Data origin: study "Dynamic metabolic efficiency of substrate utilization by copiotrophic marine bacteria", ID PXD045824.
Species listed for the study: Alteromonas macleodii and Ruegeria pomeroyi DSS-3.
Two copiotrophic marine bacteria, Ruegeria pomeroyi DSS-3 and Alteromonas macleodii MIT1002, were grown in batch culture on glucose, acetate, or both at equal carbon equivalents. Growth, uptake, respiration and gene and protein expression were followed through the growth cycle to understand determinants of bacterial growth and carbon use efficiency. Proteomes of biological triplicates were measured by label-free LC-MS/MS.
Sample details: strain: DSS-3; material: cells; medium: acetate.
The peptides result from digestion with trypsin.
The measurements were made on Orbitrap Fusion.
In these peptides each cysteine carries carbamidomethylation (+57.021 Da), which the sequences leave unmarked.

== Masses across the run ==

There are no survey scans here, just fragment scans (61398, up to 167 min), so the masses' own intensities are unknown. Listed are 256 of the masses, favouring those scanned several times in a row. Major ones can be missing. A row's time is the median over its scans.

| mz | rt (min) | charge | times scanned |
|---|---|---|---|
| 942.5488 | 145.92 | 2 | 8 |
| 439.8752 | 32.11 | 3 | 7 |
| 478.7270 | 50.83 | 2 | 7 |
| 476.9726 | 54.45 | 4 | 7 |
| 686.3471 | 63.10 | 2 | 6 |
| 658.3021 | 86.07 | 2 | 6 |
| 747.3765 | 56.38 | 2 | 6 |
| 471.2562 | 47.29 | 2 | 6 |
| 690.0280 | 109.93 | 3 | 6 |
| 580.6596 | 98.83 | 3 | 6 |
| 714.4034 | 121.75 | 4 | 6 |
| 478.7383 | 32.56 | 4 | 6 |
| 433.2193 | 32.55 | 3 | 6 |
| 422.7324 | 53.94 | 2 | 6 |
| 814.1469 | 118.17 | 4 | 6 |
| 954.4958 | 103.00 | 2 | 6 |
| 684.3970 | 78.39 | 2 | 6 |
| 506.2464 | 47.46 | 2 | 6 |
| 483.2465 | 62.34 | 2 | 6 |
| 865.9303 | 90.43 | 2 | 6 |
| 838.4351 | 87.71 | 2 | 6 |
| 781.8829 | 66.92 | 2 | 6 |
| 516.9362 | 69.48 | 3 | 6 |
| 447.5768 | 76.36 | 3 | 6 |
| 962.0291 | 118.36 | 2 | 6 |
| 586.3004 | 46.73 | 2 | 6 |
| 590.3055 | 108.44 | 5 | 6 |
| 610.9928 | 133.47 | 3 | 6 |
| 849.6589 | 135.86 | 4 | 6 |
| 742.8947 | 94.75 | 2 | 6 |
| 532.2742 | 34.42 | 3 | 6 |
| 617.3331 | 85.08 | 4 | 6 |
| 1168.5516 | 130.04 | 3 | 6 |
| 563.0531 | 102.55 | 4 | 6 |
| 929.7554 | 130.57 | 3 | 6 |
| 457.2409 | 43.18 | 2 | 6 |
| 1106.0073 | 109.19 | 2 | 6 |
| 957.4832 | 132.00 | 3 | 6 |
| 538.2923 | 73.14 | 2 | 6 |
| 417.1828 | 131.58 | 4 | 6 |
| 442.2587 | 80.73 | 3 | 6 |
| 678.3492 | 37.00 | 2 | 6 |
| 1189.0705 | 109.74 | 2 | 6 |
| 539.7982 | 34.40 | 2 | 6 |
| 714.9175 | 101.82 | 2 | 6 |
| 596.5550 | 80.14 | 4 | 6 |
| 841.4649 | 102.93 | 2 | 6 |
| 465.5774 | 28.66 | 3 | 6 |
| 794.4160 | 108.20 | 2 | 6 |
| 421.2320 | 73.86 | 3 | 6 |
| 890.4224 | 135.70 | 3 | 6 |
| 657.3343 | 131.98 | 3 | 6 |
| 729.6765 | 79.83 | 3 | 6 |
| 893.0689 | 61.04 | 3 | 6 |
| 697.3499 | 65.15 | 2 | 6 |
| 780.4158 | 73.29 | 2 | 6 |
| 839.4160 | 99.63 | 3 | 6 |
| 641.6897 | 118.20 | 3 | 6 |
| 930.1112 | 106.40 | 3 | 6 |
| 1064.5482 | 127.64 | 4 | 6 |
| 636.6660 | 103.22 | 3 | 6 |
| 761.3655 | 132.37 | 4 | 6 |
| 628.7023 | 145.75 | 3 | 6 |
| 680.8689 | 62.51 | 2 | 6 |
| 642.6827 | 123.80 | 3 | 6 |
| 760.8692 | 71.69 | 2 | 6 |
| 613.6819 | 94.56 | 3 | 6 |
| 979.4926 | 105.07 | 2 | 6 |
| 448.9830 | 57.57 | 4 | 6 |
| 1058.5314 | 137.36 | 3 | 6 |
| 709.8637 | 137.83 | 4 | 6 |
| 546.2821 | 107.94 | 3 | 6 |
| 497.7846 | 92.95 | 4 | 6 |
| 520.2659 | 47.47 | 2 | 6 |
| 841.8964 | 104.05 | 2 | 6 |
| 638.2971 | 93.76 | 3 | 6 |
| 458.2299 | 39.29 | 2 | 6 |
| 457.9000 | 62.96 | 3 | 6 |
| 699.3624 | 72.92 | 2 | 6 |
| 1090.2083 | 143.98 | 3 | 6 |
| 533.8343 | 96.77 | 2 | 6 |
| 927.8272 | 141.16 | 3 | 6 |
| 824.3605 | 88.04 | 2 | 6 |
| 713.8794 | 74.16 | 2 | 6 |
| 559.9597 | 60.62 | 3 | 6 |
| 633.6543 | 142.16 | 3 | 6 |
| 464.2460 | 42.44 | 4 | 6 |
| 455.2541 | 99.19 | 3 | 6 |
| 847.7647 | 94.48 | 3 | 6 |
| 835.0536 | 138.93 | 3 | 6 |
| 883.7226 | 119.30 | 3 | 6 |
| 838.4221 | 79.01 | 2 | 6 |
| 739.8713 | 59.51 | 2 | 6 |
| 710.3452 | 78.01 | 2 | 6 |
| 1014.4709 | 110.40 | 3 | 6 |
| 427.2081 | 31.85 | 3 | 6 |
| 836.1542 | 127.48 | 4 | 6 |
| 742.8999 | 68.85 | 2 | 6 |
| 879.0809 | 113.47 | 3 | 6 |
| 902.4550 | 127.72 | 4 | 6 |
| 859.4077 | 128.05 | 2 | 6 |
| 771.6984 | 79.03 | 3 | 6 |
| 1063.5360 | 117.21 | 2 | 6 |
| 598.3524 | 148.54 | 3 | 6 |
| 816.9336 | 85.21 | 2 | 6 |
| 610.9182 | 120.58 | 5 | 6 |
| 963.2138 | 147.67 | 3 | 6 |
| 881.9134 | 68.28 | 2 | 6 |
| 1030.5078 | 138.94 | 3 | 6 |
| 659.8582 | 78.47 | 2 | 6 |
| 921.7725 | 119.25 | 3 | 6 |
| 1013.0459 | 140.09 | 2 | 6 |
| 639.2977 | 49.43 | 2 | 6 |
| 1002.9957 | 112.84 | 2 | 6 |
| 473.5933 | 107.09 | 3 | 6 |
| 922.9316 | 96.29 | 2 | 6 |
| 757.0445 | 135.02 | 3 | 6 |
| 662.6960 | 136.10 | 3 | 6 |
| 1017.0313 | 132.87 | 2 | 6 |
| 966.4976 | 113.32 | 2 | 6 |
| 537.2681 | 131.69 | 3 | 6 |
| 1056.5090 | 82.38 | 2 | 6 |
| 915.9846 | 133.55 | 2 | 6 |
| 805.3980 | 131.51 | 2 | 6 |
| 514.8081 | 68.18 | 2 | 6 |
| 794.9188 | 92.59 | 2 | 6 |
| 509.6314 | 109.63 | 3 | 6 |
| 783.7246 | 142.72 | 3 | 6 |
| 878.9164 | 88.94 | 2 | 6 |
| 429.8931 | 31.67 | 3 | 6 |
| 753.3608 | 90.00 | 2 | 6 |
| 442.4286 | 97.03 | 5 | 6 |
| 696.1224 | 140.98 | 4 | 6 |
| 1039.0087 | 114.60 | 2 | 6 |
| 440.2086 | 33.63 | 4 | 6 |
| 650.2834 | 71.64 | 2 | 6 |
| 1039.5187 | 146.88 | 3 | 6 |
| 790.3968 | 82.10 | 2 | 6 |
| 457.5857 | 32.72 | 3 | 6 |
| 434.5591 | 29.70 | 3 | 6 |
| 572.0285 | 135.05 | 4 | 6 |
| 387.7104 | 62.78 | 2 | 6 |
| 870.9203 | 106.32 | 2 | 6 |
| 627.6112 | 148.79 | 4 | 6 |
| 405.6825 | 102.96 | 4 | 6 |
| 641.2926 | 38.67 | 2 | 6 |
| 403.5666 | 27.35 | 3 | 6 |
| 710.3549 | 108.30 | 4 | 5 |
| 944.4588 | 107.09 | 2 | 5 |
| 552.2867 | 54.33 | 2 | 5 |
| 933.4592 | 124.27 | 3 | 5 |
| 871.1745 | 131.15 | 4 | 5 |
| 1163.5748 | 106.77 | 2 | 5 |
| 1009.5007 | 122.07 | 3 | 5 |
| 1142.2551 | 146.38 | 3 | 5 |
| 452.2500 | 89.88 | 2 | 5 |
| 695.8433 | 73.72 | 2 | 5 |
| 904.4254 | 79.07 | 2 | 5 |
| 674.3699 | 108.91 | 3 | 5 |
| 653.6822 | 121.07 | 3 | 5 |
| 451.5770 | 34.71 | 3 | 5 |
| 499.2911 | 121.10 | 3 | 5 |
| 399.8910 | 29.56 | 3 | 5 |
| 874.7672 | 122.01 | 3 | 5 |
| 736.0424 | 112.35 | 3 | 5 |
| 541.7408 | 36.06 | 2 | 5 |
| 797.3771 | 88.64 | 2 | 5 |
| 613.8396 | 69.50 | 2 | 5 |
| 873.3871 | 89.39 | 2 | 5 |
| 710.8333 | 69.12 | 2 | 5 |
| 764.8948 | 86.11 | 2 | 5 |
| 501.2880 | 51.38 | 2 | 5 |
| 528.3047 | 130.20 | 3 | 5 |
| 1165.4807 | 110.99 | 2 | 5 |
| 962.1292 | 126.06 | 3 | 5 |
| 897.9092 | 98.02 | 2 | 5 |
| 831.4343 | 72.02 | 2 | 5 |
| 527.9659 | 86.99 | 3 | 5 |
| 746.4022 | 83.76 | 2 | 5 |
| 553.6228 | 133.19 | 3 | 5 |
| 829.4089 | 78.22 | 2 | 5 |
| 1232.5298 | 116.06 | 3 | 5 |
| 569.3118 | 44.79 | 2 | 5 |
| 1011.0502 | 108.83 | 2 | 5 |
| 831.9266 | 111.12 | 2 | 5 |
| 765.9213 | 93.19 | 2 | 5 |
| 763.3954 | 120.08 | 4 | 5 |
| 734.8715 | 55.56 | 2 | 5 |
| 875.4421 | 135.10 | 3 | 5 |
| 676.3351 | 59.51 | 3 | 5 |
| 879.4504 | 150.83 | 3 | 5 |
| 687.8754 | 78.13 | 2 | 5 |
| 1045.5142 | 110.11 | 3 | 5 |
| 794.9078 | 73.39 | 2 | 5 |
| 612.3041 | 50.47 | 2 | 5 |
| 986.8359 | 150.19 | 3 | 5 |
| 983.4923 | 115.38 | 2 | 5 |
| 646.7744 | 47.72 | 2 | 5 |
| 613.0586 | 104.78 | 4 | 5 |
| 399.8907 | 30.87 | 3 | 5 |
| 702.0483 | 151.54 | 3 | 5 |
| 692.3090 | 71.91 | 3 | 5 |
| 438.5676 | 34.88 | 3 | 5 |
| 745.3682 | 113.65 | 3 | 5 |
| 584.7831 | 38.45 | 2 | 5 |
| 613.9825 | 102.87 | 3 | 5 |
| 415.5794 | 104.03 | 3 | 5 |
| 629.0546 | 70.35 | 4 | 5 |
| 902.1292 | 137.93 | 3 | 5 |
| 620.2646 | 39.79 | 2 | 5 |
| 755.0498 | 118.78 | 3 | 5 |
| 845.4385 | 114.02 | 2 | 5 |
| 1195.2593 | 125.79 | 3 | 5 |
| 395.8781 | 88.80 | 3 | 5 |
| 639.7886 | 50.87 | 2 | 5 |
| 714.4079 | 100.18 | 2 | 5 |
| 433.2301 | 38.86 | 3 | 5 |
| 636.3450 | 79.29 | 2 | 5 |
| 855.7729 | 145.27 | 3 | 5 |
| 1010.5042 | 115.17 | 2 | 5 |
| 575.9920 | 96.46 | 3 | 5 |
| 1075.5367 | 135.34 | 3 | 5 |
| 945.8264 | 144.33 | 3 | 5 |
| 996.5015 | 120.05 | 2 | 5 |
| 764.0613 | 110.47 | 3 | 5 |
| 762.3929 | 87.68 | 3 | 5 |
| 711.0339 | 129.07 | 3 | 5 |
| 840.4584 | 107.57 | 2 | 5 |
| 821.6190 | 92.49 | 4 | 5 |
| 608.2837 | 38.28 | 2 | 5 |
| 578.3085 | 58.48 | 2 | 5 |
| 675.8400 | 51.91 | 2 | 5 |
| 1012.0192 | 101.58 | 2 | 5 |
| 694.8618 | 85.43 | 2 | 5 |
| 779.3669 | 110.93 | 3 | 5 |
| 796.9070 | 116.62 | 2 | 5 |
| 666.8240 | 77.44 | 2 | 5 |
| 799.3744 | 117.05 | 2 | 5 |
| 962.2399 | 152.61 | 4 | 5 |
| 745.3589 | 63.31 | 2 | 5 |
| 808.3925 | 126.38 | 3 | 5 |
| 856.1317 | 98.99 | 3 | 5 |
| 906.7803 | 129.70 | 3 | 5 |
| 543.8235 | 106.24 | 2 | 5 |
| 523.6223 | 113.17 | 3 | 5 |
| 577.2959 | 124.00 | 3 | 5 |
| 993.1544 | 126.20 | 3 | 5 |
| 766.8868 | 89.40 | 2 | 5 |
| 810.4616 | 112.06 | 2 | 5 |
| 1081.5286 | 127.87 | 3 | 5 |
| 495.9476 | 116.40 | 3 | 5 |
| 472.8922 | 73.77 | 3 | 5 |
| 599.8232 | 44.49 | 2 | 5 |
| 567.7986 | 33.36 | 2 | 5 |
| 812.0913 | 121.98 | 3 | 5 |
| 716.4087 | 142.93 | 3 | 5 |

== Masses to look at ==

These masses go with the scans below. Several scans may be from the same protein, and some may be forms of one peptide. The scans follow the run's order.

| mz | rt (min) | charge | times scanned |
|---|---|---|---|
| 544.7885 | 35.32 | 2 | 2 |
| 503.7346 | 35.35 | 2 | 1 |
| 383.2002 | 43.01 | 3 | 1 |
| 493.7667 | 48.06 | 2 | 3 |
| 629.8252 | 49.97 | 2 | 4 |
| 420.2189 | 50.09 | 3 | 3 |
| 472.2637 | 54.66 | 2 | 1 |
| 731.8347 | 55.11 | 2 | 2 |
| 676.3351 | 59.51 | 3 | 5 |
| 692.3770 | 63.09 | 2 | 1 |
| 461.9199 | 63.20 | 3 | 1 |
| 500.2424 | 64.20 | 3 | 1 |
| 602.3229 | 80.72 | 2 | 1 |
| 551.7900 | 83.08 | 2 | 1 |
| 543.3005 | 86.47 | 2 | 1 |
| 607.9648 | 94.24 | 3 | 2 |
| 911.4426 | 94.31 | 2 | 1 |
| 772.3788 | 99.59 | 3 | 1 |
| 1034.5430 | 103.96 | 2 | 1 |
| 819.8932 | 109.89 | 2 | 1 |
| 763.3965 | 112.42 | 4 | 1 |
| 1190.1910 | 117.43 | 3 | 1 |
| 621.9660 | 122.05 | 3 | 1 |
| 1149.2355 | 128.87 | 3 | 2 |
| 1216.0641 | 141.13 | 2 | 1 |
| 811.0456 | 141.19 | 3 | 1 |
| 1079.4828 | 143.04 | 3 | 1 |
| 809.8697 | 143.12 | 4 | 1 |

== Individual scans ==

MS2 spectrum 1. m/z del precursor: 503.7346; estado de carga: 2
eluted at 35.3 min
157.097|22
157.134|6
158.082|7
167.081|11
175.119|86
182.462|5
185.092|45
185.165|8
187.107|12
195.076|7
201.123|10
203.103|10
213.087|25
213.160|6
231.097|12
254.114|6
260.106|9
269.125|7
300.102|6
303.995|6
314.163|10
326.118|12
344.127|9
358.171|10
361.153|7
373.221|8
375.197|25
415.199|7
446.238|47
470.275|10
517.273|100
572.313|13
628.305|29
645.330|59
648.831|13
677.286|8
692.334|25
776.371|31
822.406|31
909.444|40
Peak assignments:
175.119	y1
375.197	y3
446.238	y4
517.273	y5
645.330	y6
776.371	y7
231.097	b2
358.171	y3-NH3
628.305	y6-NH3
314.163	y6-H2O++
213.087	b2-H2O
344.127	b3-H2O
203.103	a2
260.106	int(MQ)
361.153	int(TMQ)
Assignment: ETMQAAAER
Probability: 0.99
Protein: Chromosome partition protein Smc (smc, Q5LNH7)

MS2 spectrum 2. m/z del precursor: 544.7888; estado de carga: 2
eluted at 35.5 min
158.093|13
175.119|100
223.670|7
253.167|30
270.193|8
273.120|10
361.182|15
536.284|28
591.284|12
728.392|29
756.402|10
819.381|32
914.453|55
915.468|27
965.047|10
Peak assignments:
175.119	y1
361.182	y3
591.284	y5
819.381	y7
270.193	b2
728.392	b6
914.453	b8
158.093	y1-NH3
273.120	y2-NH3
253.167	b2-NH3
536.284	precursor-NH3++
Assignment: LREVTEADR
Probability: 0.99
Protein: Chromosome partition protein Smc (smc, Q5LNH7)

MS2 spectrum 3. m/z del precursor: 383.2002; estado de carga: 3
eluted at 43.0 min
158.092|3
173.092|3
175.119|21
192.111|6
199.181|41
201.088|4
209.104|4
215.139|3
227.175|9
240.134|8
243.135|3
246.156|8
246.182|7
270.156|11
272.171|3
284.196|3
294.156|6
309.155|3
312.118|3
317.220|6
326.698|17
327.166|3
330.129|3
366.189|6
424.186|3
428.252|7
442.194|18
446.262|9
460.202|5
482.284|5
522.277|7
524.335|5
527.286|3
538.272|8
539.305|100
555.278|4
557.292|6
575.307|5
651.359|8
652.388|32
Peak assignments:
246.182	y2
317.220	y3
446.262	y4
575.307	y5
173.092	b3++
460.202	b4
428.252	y4-H2O
557.292	y5-H2O
240.134	b2-H2O
327.166	b3-H2O
442.194	b4-H2O
555.278	b5-H2O
Assignment: EKSDLEEAVK
Probability: 0.99
Protein: Chromosome partition protein Smc (smc, Q5LNH7)
Apparently also in the isolation window: ILGVHAR (2+, m/z 383.24): y1 175.119, b2 227.175, y2 246.156, b3 284.196, y4 482.284, y5 539.305, y6 652.388

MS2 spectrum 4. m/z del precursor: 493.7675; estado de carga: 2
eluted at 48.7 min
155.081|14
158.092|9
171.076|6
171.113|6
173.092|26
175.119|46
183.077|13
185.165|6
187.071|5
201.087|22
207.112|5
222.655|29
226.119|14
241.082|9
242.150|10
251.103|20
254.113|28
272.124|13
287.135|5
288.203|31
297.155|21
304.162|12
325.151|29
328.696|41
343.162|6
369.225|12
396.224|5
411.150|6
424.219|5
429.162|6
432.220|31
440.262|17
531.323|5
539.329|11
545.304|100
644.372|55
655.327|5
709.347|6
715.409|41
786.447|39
Peak assignments:
175.119	y1
304.162	y2
432.220	y3
545.304	y4
644.372	y5
715.409	y6
786.447	y7
201.087	b2
272.124	b3
343.162	b4
158.092	y1-NH3
287.135	y2-NH3
183.077	b2-H2O
254.113	b3-H2O
325.151	b4-H2O
424.219	b5-H2O
173.092	a2
171.113	int(AV)
242.150	int(LQ)
Assignment: EAAAVLQER
Probability: 0.99
Protein: Chromosome partition protein Smc (smc, Q5LNH7)

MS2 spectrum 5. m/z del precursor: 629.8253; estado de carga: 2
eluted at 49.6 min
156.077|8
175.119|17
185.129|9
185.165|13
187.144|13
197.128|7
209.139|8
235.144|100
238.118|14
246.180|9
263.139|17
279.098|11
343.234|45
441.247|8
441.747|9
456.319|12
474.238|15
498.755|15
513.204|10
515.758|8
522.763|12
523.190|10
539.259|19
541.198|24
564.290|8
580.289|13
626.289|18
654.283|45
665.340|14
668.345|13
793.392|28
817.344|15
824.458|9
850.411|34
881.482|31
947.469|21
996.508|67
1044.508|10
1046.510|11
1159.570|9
Peak assignments:
246.180	y2
343.234	y3
456.319	y4
824.458	y8
881.482	y9
441.247	y9++
996.508	y10
498.755	y10++
1159.570	y11
580.289	y11++
263.139	b2
235.144	a2
197.128	int(PV)
279.098	int(YD)
441.747	y9++ isotope
Assignment: VYDGGSSHLPVK
Probability: 0.99
Protein: Protein translocase subunit SecY (secY, Q5LW37)

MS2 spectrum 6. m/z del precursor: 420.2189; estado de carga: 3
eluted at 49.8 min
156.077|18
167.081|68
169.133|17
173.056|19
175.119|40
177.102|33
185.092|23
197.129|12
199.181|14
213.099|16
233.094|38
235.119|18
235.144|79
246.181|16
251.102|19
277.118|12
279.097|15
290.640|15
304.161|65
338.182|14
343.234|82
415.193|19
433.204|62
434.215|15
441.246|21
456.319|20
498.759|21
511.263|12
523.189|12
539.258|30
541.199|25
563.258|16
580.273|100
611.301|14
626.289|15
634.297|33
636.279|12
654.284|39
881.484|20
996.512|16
The same neutral mass as scan 5, at another charge and at about the same time. Recurring here: scan 5's y2, y3, y4, y9, y9++, y10 and y10++.
Peak assignments:
246.181	y2
343.234	y3
456.319	y4
881.484	y9
441.246	y9++
996.512	y10
498.759	y10++
235.144	a2
338.182	int(SHL)
Assignment: VYDGGSSHLPVK
Probability: 0.90
Protein: Protein translocase subunit SecY (secY, Q5LW37)

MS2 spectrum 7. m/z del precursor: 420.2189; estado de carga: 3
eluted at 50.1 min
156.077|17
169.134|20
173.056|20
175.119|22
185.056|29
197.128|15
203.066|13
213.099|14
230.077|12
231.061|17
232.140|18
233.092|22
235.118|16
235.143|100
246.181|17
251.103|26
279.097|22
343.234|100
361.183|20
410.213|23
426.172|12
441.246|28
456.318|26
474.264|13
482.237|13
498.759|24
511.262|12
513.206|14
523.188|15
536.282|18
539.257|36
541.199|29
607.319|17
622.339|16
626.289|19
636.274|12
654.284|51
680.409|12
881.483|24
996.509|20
The same precursor as scan 6 and at about the same time. Recurring here: that scan's y2, y3, y4, y9, y9++, y10 and y10++.
Peak assignments:
246.181	y2
343.234	y3
456.318	y4
680.409	y6
881.483	y9
441.246	y9++
996.509	y10
498.759	y10++
235.143	a2
230.077	int(DGG)
Assignment: VYDGGSSHLPVK
Probability: 0.99
Protein: Protein translocase subunit SecY (secY, Q5LW37)

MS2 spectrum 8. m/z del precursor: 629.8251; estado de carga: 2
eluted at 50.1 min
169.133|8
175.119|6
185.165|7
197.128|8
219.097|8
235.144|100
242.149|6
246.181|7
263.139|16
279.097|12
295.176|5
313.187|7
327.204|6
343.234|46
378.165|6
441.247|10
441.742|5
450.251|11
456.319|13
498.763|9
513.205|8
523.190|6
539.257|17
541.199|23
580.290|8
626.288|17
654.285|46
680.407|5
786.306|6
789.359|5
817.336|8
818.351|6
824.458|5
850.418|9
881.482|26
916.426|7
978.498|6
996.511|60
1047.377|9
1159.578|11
The same precursor as scan 5. Shared peaks include scan 5's y4, y8, y9, y9++, y10, y10++, y11 and y11++.
Peak assignments:
246.181	y2
343.234	y3
456.319	y4
680.407	y6
824.458	y8
881.482	y9
441.247	y9++
996.511	y10
498.763	y10++
1159.578	y11
580.290	y11++
263.139	b2
378.165	b3
916.426	b9
978.498	y10-H2O
235.144	a2
169.133	int(PV-CO)
197.128	int(PV)
279.097	int(YD)
Assignment: VYDGGSSHLPVK
Probability: 0.99
Protein: Protein translocase subunit SecY (secY, Q5LW37)

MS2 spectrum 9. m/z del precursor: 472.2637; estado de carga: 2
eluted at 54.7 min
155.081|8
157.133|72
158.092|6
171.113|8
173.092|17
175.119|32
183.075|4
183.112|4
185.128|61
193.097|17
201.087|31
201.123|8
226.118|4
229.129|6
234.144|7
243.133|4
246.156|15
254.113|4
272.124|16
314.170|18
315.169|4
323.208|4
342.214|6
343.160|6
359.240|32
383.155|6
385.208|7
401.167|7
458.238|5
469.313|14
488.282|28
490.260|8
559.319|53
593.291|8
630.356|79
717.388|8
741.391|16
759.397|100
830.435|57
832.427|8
Peak assignments:
175.119	y1
246.156	y2
359.240	y3
488.282	y4
559.319	y5
630.356	y6
759.397	y7
830.435	y8
185.128	b2
314.170	b3
385.208	b4
158.092	y1-NH3
229.129	y2-NH3
342.214	y3-NH3
741.391	y7-H2O
157.133	a2
173.092	int(AE-CO)
183.075	int(AE-H2O)
201.087	int(AE)
243.133	int(EL)
254.113	int(AEA-H2O)
272.124	int(AEA)
343.160	int(AEAA)
401.167	int(EAAE)
Assignment: LAEAAELAR
Probability: 0.99
Protein: Chromosome partition protein Smc (smc, Q5LNH7)

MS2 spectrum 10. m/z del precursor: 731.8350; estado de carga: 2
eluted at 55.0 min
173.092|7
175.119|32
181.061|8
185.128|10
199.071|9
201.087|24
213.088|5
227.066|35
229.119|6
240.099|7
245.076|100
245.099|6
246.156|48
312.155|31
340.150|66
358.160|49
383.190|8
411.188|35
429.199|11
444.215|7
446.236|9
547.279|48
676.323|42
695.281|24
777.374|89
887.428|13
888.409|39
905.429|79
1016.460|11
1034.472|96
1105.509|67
Peak assignments:
175.119	y1
246.156	y2
446.236	y4
547.279	y5
676.323	y6
777.374	y7
905.429	y8
1034.472	y9
1105.509	y10
245.076	b2
358.160	b3
429.199	b4
887.428	y8-H2O
888.409	y8-NH3
444.215	y8-H2O++
1016.460	y9-H2O
227.066	b2-H2O
340.150	b3-H2O
411.188	b4-H2O
173.092	int(TA)
185.128	int(LA)
201.087	int(AE)
229.119	int(DL)
Assignment: EDLAEQTETAEAR
Probability: 0.99
Protein: Chromosome partition protein Smc (smc, Q5LNH7)

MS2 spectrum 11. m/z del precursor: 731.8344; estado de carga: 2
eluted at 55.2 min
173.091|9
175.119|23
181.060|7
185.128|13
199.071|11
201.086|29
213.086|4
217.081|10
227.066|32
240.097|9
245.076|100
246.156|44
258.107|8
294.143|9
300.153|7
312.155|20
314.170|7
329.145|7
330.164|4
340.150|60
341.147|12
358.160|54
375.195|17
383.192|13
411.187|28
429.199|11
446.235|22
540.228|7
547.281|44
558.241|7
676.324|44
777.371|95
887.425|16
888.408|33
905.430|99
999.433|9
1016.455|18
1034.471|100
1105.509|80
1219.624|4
The same precursor as scan 10 and at about the same time. Recurring here: that scan's y2, y4, y5, y6, y7, y8, y9 and y10.
Peak assignments:
175.119	y1
246.156	y2
375.195	y3
446.235	y4
547.281	y5
676.324	y6
777.371	y7
905.430	y8
1034.471	y9
1105.509	y10
245.076	b2
358.160	b3
429.199	b4
558.241	b5
887.425	y8-H2O
888.408	y8-NH3
1016.455	y9-H2O
227.066	b2-H2O
340.150	b3-H2O
411.187	b4-H2O
540.228	b5-H2O
999.433	b9-H2O
217.081	a2
330.164	a3
173.091	int(TA)
185.128	int(LA)
201.086	int(AE)
240.097	int(EQ-H2O)
258.107	int(EQ)
300.153	int(DLA)
314.170	int(LAE)
329.145	int(AEQ)
Assignment: EDLAEQTETAEAR
Probability: 0.99
Protein: Chromosome partition protein Smc (smc, Q5LNH7)

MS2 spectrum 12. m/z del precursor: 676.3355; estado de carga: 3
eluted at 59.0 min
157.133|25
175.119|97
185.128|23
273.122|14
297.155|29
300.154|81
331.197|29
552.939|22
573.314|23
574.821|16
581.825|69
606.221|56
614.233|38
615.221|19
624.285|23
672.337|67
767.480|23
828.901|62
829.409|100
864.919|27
Peak assignments:
175.119	y1
672.337	y5
624.285	y10++
828.901	y14++
185.128	b2
300.154	b3
273.122	y2-NH3
157.133	a2
297.155	int(APQ)
829.409	y14++ isotope
Assignment: IADAPQALPEHPDPERDR
Probability: 0.90
Protein: SURF1-like protein (SPO3072, Q5LNY1)

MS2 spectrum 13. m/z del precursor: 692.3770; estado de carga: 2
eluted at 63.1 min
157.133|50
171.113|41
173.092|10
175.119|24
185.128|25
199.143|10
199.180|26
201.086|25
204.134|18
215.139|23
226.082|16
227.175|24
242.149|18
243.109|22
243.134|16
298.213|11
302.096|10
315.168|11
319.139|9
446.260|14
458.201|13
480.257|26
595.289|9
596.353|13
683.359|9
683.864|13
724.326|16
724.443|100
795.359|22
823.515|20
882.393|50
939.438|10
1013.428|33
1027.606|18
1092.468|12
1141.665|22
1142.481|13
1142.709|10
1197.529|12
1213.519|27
Peak assignments:
204.134	y2
724.443	y7
823.515	y8
1027.606	y10
243.109	b2
226.082	b2-NH3
683.864	precursor-NH3++
319.139	int(NGF)
Assignment: NQNGFVPGIRPGK
Probability: 0.90
Protein: Protein translocase subunit SecY (secY, Q5LW37)
Apparently also in the isolation window: AVAEMSAEDYAAR (2+, m/z 692.31): b2 171.113, y1 175.119, b3 242.149, y4 480.257, y6 724.326, y7 795.359, y8 882.393, y10 1142.481, y11 1213.519

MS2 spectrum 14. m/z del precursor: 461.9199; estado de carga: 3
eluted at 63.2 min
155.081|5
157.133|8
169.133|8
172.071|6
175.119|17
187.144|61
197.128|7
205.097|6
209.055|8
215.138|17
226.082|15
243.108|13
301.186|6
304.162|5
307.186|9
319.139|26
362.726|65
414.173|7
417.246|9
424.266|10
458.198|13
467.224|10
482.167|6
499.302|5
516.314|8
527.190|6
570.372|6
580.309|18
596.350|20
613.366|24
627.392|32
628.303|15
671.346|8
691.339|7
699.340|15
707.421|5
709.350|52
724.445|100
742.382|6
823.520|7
Same neutral mass as scan 13, at another charge and at about the same time. The peaks in common include that scan's b2, y7 and y8.
Peak assignments:
301.186	y3
570.372	y5
627.392	y6
724.445	y7
362.726	y7++
823.520	y8
243.108	b2
414.173	b4
707.421	y7-NH3
226.082	b2-NH3
319.139	int(NGF)
424.266	int(PGIR)
Assignment: NQNGFVPGIRPGK
Probability: 0.99
Protein: Protein translocase subunit SecY (secY, Q5LW37)

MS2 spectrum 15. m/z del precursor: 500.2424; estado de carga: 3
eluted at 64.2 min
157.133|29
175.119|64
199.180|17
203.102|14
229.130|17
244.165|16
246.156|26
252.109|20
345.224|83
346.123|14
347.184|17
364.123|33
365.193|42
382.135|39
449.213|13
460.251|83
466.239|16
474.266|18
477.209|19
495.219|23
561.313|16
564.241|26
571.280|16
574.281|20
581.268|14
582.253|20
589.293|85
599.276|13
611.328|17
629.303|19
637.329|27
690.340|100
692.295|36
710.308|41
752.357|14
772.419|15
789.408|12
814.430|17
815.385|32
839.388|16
Peak assignments:
175.119	y1
246.156	y2
345.224	y3
460.251	y4
589.293	y5
690.340	y6
789.408	y7
382.135	b3
495.219	b4
582.253	b5
710.308	b6
229.130	y2-NH3
571.280	y5-H2O
364.123	b3-H2O
477.209	b4-H2O
564.241	b5-H2O
692.295	b6-H2O
346.123	int(TED)
466.239	int(HLSQ)
Assignment: EDHLSQVTEDVAR
Probability: 0.99
Protein: Chromosome partition protein Smc (smc, Q5LNH7)

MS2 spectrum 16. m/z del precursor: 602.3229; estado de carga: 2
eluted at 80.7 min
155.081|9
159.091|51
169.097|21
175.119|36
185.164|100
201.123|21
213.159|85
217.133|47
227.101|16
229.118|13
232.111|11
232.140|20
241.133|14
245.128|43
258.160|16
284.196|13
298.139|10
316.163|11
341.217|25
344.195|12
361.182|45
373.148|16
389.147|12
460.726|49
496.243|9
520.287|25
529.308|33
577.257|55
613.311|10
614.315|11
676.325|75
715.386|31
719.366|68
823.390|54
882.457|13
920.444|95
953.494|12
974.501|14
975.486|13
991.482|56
Peak assignments:
175.119	y1
232.140	y2
361.182	y3
577.257	y5
676.325	y6
823.390	y7
920.444	y8
460.726	y8++
991.482	y9
496.243	y9++
213.159	b2
284.196	b3
185.164	a2
169.097	int(AP)
201.123	int(VT)
217.133	int(PF-CO)
245.128	int(PF)
316.163	int(APF)
344.195	int(PFV)
Assignment: VIAPFVTDEGR
Probability: 0.99
Protein: SURF1-like protein (SPO3072, Q5LNY1)

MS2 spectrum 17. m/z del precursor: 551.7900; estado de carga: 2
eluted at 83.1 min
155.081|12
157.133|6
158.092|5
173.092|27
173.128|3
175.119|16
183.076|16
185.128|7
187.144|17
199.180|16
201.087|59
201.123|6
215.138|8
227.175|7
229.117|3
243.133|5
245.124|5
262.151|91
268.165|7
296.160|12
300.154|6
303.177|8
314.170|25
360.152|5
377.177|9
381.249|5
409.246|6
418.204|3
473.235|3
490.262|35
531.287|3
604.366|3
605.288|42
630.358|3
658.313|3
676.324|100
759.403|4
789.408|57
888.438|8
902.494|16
Peak assignments:
175.119	y1
262.151	y2
377.177	y3
490.262	y4
605.288	y5
676.324	y6
789.408	y7
902.494	y8
201.087	b2
314.170	b3
158.092	y1-NH3
245.124	y2-NH3
360.152	y3-NH3
473.235	y4-NH3
658.313	y6-H2O
183.076	b2-H2O
296.160	b3-H2O
409.246	b4-H2O
173.092	a2
157.133	int(AL-CO)
185.128	int(AL)
199.180	int(LL-CO)
201.123	int(DI-CO)
227.175	int(LL)
229.117	int(DI)
300.154	int(LAD)
Assignment: EALLADIDSR
Probability: 0.99
Protein: SURF1-like protein (SPO3072, Q5LNY1)

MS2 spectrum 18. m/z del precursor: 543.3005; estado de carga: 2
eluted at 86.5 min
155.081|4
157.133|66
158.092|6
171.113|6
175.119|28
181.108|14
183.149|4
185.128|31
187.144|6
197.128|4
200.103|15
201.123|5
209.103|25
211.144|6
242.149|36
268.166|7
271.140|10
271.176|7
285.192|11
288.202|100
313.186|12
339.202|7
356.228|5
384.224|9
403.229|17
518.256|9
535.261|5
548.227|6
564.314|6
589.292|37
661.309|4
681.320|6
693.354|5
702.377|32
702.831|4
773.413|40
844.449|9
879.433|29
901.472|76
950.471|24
Peak assignments:
175.119	y1
288.202	y2
403.229	y3
518.256	y4
589.292	y5
702.377	y6
773.413	y7
844.449	y8
901.472	y9
185.128	b2
242.149	b3
313.186	b4
384.224	b5
158.092	y1-NH3
271.176	y2-NH3
157.133	a2
285.192	a4
356.228	a5
171.113	int(LG)
200.103	int(GAA)
Assignment: ALGAALADDLR
Probability: 0.99
Protein: Chromosome partition protein Smc (smc, Q5LNH7)
Apparently also in the isolation window: HAWEFELR (2+, m/z 544.27): b2 209.103, y4 564.314, y5 693.354, y6 879.433, y7 950.471

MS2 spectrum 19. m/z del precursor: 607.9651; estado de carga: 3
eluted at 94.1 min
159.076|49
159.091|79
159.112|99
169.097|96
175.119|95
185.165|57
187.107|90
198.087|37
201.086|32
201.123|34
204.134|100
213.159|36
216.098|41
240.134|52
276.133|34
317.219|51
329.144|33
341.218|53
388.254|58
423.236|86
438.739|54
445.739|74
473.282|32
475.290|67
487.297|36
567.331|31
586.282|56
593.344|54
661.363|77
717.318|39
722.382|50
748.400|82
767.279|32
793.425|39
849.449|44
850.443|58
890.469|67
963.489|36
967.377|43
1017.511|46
Peak assignments:
204.134	y2
317.219	y3
159.112	y3++
388.254	y4
475.290	y5
661.363	y6
748.400	y7
849.449	y8
963.489	y9
187.107	b2
586.282	b6
717.318	b7
1017.511	y10-NH3
169.097	b2-H2O
240.134	b3-H2O
159.076	int(SA)
198.087	int(NT-H2O)
201.086	int(AE)
216.098	int(NT)
329.144	int(AEQ)
159.091	immonium W
Assignment: VSAAEQMAANTSWSALGK
Probability: 0.99
Protein: Protein translocase subunit SecY (secY, Q5LW37)

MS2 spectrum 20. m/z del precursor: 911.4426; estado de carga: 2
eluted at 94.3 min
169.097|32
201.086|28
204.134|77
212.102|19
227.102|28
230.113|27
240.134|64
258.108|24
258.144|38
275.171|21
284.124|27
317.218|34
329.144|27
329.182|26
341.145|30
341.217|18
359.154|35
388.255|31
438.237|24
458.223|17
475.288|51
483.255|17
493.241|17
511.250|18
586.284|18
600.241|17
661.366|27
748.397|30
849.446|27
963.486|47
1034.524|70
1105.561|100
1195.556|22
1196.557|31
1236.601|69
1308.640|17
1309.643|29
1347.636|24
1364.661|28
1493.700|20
The same neutral mass as scan 19, in a different charge state and at about the same time. The peaks in common include that scan's y2, y3, y4, y5, y6, y7, y8 and y9.
Peak assignments:
204.134	y2
317.218	y3
388.255	y4
475.288	y5
661.366	y6
748.397	y7
849.446	y8
963.486	y9
1034.524	y10
1105.561	y11
1236.601	y12
1364.661	y13
1493.700	y14
258.144	b3
329.182	b4
458.223	b5
586.284	b6
1347.636	y13-NH3
169.097	b2-H2O
240.134	b3-H2O
201.086	int(AE)
230.113	int(SAA)
258.108	int(EQ)
329.144	int(AEQ)
359.154	int(SAAE)
Assignment: VSAAEQMAANTSWSALGK
Probability: 0.99
Protein: Protein translocase subunit SecY (secY, Q5LW37)
Apparently also in the isolation window: GGPEGLLDADTNLQYAGK (2+, m/z 909.95): b3 212.102, y3 275.171, b4 341.145, y4 438.237, b6 511.250, y11 1195.556, y12 1308.640

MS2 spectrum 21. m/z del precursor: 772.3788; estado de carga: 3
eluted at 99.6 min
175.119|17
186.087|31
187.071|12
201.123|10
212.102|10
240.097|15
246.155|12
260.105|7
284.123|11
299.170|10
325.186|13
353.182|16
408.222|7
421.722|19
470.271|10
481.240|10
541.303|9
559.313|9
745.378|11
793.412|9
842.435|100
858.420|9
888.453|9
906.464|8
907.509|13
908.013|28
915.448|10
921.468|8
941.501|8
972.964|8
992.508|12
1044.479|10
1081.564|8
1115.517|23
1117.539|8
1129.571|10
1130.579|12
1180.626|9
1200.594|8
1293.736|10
Peak assignments:
175.119	y1
246.155	y2
559.313	y5
745.378	y7
842.435	y8
421.722	y8++
941.501	y9
1200.594	y11
858.420	b8
915.448	b9
1044.479	b10
1115.517	b11
541.303	y5-H2O
187.071	int(GE)
260.105	int(MQ)
284.123	int(PGE)
325.186	int(QVP)
Assignment: KAASEEELGEAMQVPGEIAEAR
Probability: 0.90
Protein: Chromosome partition protein Smc (smc, Q5LNH7)

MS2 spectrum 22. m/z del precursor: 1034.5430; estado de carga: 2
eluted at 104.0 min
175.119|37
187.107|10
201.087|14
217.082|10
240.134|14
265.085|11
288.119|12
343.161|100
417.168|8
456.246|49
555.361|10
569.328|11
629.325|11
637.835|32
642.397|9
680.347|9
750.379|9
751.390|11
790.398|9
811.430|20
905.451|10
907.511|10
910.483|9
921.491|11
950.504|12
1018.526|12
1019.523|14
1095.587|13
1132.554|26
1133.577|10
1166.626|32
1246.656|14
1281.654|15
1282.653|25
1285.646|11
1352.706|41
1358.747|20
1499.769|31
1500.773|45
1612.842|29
Peak assignments:
175.119	y1
555.361	y5
642.397	y6
907.511	y9
1095.587	y11
1166.626	y12
1281.654	y13
1499.769	y15
750.379	y15++
1612.842	y16
343.161	b3
456.246	b4
569.328	b5
187.107	a2
1500.773	y15 isotope
Assignment: DVQILFADASTGAHSPALVR
Probability: 0.99
Protein: Chromosome partition protein Smc (smc, Q5LNH7)

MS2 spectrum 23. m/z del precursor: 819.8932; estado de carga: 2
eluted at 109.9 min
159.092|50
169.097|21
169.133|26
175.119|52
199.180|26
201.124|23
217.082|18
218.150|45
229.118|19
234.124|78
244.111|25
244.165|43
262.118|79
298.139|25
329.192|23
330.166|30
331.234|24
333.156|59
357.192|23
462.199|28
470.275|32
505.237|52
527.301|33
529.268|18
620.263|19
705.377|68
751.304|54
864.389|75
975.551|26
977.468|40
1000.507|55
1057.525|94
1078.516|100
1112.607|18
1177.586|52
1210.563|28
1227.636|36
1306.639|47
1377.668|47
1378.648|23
Peak assignments:
175.119	y1
505.237	y4
620.263	y5
751.304	y6
864.389	y7
977.468	y8
1078.516	y9
1177.586	y10
1306.639	y11
1377.668	y12
262.118	b2
333.156	b3
462.199	b4
244.111	b2-H2O
234.124	a2
201.124	int(VT)
217.082	int(SE)
229.118	int(EV)
330.166	int(EVT)
Assignment: NFAEVTLLMDNSER
Probability: 0.99
Protein: Chromosome partition protein Smc (smc, Q5LNH7)

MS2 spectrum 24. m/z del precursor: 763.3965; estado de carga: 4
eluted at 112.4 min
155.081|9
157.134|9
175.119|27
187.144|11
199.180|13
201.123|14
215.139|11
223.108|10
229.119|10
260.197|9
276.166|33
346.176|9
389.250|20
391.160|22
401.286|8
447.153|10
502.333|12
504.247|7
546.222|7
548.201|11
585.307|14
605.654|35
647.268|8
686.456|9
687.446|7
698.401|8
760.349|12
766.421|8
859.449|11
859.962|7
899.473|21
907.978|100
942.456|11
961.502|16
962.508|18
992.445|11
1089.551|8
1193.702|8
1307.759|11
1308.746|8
Peak assignments: no assignments
Assignment: no confident match

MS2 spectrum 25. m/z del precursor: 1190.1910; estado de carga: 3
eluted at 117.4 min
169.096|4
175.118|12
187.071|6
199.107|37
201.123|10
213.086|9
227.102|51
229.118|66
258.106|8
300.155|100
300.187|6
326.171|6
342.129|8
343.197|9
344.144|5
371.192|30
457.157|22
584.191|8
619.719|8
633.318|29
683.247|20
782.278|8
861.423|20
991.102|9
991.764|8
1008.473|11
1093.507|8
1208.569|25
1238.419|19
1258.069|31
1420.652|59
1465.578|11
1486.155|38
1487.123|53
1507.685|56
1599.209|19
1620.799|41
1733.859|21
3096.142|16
Peak assignments: no assignments
Assignment: unidentified
A peptide near this m/z would explain some peaks: LDAAPEPDEDPMDDDHAILSPDEAFLDEESLR (3+, m/z 1189.85): y1 175.118, b2 229.118, b3 300.155, b4 371.192, y5 633.318, y12 1420.652, y13 1507.685, y15 1733.859

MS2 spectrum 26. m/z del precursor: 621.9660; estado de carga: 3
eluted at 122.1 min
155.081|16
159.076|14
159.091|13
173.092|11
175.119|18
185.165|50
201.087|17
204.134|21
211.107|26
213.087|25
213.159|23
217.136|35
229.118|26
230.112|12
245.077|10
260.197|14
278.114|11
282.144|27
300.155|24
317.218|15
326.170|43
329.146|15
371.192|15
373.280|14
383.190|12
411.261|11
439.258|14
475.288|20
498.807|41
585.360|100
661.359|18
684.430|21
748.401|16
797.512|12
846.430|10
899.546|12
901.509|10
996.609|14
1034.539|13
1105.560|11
Relative to scan 19, this peptide measures about 42.00 Da heavier. The peaks in common include scan 19's y2, y3, y5 and y7.
Peak assignments:
204.134	y2
317.218	y3
475.288	y5
748.401	y7
1105.560	y11
229.118	b2
300.155	b3
371.192	b4
211.107	b2-H2O
282.144	b3-H2O
230.112	int(SAA)
329.146	int(AEQ)
159.091	immonium W
Assignment: (ac)-VSAAEQMAANTSWSALGK
Probability: 0.99
Protein: Protein translocase subunit SecY (secY, Q5LW37)
Apparently also in the isolation window: LVGYDENYNLVPDLLK (3+, m/z 622.33): b2 213.159, y2 260.197, y3 373.280, y5 585.360, y6 684.430, y7 797.512

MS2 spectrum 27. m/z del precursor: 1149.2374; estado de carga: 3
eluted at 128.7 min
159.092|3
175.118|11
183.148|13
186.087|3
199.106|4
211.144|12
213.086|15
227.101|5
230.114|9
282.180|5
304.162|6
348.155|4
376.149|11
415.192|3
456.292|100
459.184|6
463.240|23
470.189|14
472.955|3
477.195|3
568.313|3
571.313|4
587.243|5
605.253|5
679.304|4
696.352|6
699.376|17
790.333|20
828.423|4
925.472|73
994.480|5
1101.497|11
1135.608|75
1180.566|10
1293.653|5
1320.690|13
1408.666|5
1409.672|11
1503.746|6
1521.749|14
Peak assignments:
175.118	y1
456.292	y4
571.313	y5
699.376	y7
828.423	y8
925.472	y9
463.240	y9++
1135.608	y11
568.313	y11++
1320.690	y13
282.180	b3
696.352	b7
994.480	b11
1180.566	b12
1293.653	b13
1408.666	b14
1521.749	b15
1503.746	b15-H2O
183.148	int(PL-CO)
186.087	int(QG)
199.106	int(PE-CO)
211.144	int(PL)
213.086	int(PD)
227.101	int(PE)
230.114	int(TQ)
376.149	int(PDY)
415.192	int(TQGQ)
470.189	int(PEGAD)
477.195	int(PDYT)
605.253	int(PDYTQ)
159.092	immonium W
Assignment: APLVEGEGPSGWLDLPDYTQGQPLPEGADPLAR
Probability: 0.90
Protein: Chromosome partition protein Smc (smc, Q5LNH7)

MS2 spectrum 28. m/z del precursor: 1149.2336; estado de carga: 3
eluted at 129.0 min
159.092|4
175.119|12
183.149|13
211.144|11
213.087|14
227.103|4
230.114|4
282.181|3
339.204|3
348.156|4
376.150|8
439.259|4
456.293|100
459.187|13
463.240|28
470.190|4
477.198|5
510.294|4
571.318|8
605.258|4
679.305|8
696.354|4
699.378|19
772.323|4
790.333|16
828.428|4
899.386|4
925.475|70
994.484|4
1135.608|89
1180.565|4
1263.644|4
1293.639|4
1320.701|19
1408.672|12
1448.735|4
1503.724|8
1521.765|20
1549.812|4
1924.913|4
Same precursor as scan 27 and at about the same time. Recurring here: that scan's y4, y5, y7, y8, y9, y9++, y11 and y13.
Peak assignments:
175.119	y1
456.293	y4
571.318	y5
699.378	y7
828.428	y8
925.475	y9
463.240	y9++
1135.608	y11
1320.701	y13
1448.735	y14
1549.812	y15
1924.913	y18
282.181	b3
510.294	b5
696.354	b7
994.484	b11
1180.565	b12
1293.639	b13
1408.672	b14
1521.765	b15
439.259	y4-NH3
183.149	int(PL-CO)
211.144	int(PL)
213.087	int(PD)
227.103	int(PE)
230.114	int(TQ)
339.204	int(QPL)
376.150	int(PDY)
470.190	int(PEGAD)
477.198	int(PDYT)
605.258	int(PDYTQ)
159.092	immonium W
Assignment: APLVEGEGPSGWLDLPDYTQGQPLPEGADPLAR
Probability: 0.99
Protein: Chromosome partition protein Smc (smc, Q5LNH7)

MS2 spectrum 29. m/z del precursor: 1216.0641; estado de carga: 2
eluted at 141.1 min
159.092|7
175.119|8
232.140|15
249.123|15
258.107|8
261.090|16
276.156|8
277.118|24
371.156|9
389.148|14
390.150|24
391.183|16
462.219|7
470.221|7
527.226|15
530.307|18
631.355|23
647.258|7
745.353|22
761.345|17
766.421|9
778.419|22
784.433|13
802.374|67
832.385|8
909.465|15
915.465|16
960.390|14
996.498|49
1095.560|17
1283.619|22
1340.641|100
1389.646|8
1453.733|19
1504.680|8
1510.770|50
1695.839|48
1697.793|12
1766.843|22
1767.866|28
Peak assignments:
175.119	y1
232.140	y2
530.307	y6
631.355	y7
778.419	y8
909.465	y9
996.498	y10
1095.560	y11
1283.619	y13
1340.641	y14
1453.733	y15
1510.770	y16
1695.839	y18
1766.843	y19
277.118	b2
390.150	b3-H2O
647.258	b5-H2O
960.390	b9-H2O
1504.680	b15-H2O
249.123	a2
258.107	int(EQ)
261.090	int(ME)
389.148	int(MEQ)
Assignment: EFMEQAGQGIGGMVSMFTGGALGR
Probability: 0.99
Protein: Protein translocase subunit SecY (secY, Q5LW37)
Apparently also in the isolation window: LGASVQNIPGSEVYQALSSGAIDGTEWIGPWADEK (3+, m/z 1215.93): y2 276.156, y3 391.183, y4 462.219, y6 745.353, y7 802.374

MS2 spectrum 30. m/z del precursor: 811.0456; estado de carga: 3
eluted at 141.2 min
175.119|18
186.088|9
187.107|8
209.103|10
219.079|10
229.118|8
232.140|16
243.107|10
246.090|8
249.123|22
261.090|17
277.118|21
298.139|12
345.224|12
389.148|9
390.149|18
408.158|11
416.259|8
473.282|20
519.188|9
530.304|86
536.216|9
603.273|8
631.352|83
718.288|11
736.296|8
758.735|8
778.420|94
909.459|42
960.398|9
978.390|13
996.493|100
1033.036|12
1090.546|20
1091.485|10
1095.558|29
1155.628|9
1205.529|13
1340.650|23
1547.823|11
The same neutral mass as scan 29, at another charge and at about the same time. The peaks in common include that scan's y2, y6, y7, y8, y9, y10, y11 and y14.
Peak assignments:
175.119	y1
232.140	y2
345.224	y3
416.259	y4
473.282	y5
530.304	y6
631.352	y7
778.420	y8
909.459	y9
996.493	y10
1095.558	y11
1340.650	y14
277.118	b2
408.158	b3
736.296	b6
978.390	b9
1091.485	b10
1205.529	b12
390.149	b3-H2O
519.188	b4-H2O
718.288	b6-H2O
249.123	a2
186.088	int(GQ)
187.107	int(VS)
219.079	int(SM)
243.107	int(GQG)
246.090	int(GGM)
261.090	int(ME)
389.148	int(MEQ)
536.216	int(FMEQ)
Assignment: EFMEQAGQGIGGMVSMFTGGALGR
Probability: 0.99
Protein: Protein translocase subunit SecY (secY, Q5LW37)

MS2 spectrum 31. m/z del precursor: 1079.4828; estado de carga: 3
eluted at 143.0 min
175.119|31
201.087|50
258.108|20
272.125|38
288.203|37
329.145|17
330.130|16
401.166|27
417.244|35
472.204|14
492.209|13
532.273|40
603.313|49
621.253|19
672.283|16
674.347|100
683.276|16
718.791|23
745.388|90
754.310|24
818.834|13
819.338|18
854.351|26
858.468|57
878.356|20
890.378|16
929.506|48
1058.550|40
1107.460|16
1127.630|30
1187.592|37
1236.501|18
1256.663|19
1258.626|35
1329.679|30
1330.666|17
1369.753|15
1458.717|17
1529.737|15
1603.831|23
Peak assignments:
175.119	y1
288.203	y2
417.244	y3
532.273	y4
603.313	y5
674.347	y6
745.388	y7
858.468	y8
929.506	y9
1058.550	y10
1187.592	y11
1258.626	y12
1458.717	y14
1529.737	y15
258.108	b3
329.145	b4
492.209	b5
621.253	b6
878.356	b9
1107.460	b12
1236.501	b13
201.087	int(EA)
272.125	int(AAE)
330.130	int(AEE)
401.166	int(AAEE)
Assignment: AGEAYEGAESAAEEAAEAAEAAEEALAAADELR
Probability: 0.99
Protein: Chromosome partition protein Smc (smc, Q5LNH7)

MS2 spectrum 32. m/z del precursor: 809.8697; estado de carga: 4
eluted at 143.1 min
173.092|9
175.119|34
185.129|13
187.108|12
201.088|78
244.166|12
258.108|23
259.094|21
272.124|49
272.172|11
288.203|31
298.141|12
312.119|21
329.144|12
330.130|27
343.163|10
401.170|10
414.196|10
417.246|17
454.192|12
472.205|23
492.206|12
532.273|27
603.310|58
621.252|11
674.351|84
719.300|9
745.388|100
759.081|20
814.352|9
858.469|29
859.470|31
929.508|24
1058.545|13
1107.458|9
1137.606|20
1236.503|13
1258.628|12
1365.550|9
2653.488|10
Same neutral mass as scan 31, in a different charge state and at about the same time. The peaks in common include scan 31's y4, y5, y6, y7, y8, y9, y10 and y12.
Peak assignments:
175.119	y1
288.203	y2
417.246	y3
532.273	y4
603.310	y5
674.351	y6
745.388	y7
858.469	y8
929.508	y9
1058.545	y10
1258.628	y12
258.108	b3
329.144	b4
492.206	b5
621.252	b6
1107.458	b12
1236.503	b13
1365.550	b14
173.092	int(EA-CO)
185.129	int(AL)
201.088	int(EA)
259.094	int(EE)
272.124	int(AAE)
312.119	int(AEE-H2O)
330.130	int(AEE)
343.163	int(AAEA)
401.170	int(AAEE)
859.470	y8 isotope
Assignment: AGEAYEGAESAAEEAAEAAEAAEEALAAADELR
Probability: 0.90
Protein: Chromosome partition protein Smc (smc, Q5LNH7)

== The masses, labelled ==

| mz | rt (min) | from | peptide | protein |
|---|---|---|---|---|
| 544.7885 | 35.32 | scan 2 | LREVTEADR | smc |
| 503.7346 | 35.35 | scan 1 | ETMQAAAER | smc |
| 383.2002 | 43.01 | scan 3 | EKSDLEEAVK | smc |
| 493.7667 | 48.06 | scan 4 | EAAAVLQER | smc |
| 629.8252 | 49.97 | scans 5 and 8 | VYDGGSSHLPVK | secY |
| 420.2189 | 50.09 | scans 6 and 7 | VYDGGSSHLPVK | secY |
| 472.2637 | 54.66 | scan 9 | LAEAAELAR | smc |
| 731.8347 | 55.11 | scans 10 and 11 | EDLAEQTETAEAR | smc |
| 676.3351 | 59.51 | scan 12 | IADAPQALPEHPDPERDR | SURF1-like protein (Q5LNY1) |
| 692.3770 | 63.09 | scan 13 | NQNGFVPGIRPGK | secY |
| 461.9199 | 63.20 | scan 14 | NQNGFVPGIRPGK | secY |
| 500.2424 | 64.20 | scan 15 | EDHLSQVTEDVAR | smc |
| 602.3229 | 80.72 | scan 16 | VIAPFVTDEGR | SURF1-like protein (Q5LNY1) |
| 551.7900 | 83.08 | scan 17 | EALLADIDSR | SURF1-like protein (Q5LNY1) |
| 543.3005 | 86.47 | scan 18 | ALGAALADDLR | smc |
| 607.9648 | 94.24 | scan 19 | VSAAEQMAANTSWSALGK | secY |
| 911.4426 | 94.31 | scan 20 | VSAAEQMAANTSWSALGK | secY |
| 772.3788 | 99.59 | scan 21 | KAASEEELGEAMQVPGEIAEAR | smc |
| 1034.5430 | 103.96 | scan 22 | DVQILFADASTGAHSPALVR | smc |
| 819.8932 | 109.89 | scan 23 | NFAEVTLLMDNSER | smc |
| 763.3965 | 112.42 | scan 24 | not assigned | - |
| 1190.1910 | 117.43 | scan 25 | not assigned | - |
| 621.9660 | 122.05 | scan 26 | (ac)-VSAAEQMAANTSWSALGK | secY |
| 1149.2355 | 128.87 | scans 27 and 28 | APLVEGEGPSGWLDLPDYTQGQPLPEGADPLAR | smc |
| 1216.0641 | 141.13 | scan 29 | EFMEQAGQGIGGMVSMFTGGALGR | secY |
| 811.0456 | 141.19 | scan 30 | EFMEQAGQGIGGMVSMFTGGALGR | secY |
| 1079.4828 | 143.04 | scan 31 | AGEAYEGAESAAEEAAEAAEAAEEALAAADELR | smc |
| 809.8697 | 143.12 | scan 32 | AGEAYEGAESAAEEAAEAAEAAEEALAAADELR | smc |

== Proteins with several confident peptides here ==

- Scans 1, 2, 3, 4, 9, 10, 11, 15, 18, 21, 22, 23, 27, 28, 31 and 32: 13 peptides of Chromosome partition protein Smc (smc, Q5LNH7). These scans cover residues 76-89, 126-145, 363-393, 436-468, 526-569, 667-675, 813-847, 895-903 and 970-979 of its 1151 residues.
- Scans 5, 6, 7, 8, 13, 14, 19, 20, 26, 29 and 30: 4 peptides of Protein translocase subunit SecY (secY, Q5LW37). These scans cover residues 2-19, 55-78, 257-268 and 349-361 of its 455 residues.
- Scans 12, 16 and 17: 3 peptides of SURF1-like protein (SPO3072, Q5LNY1). These scans cover residues 33-60 and 90-100 of its 223 residues.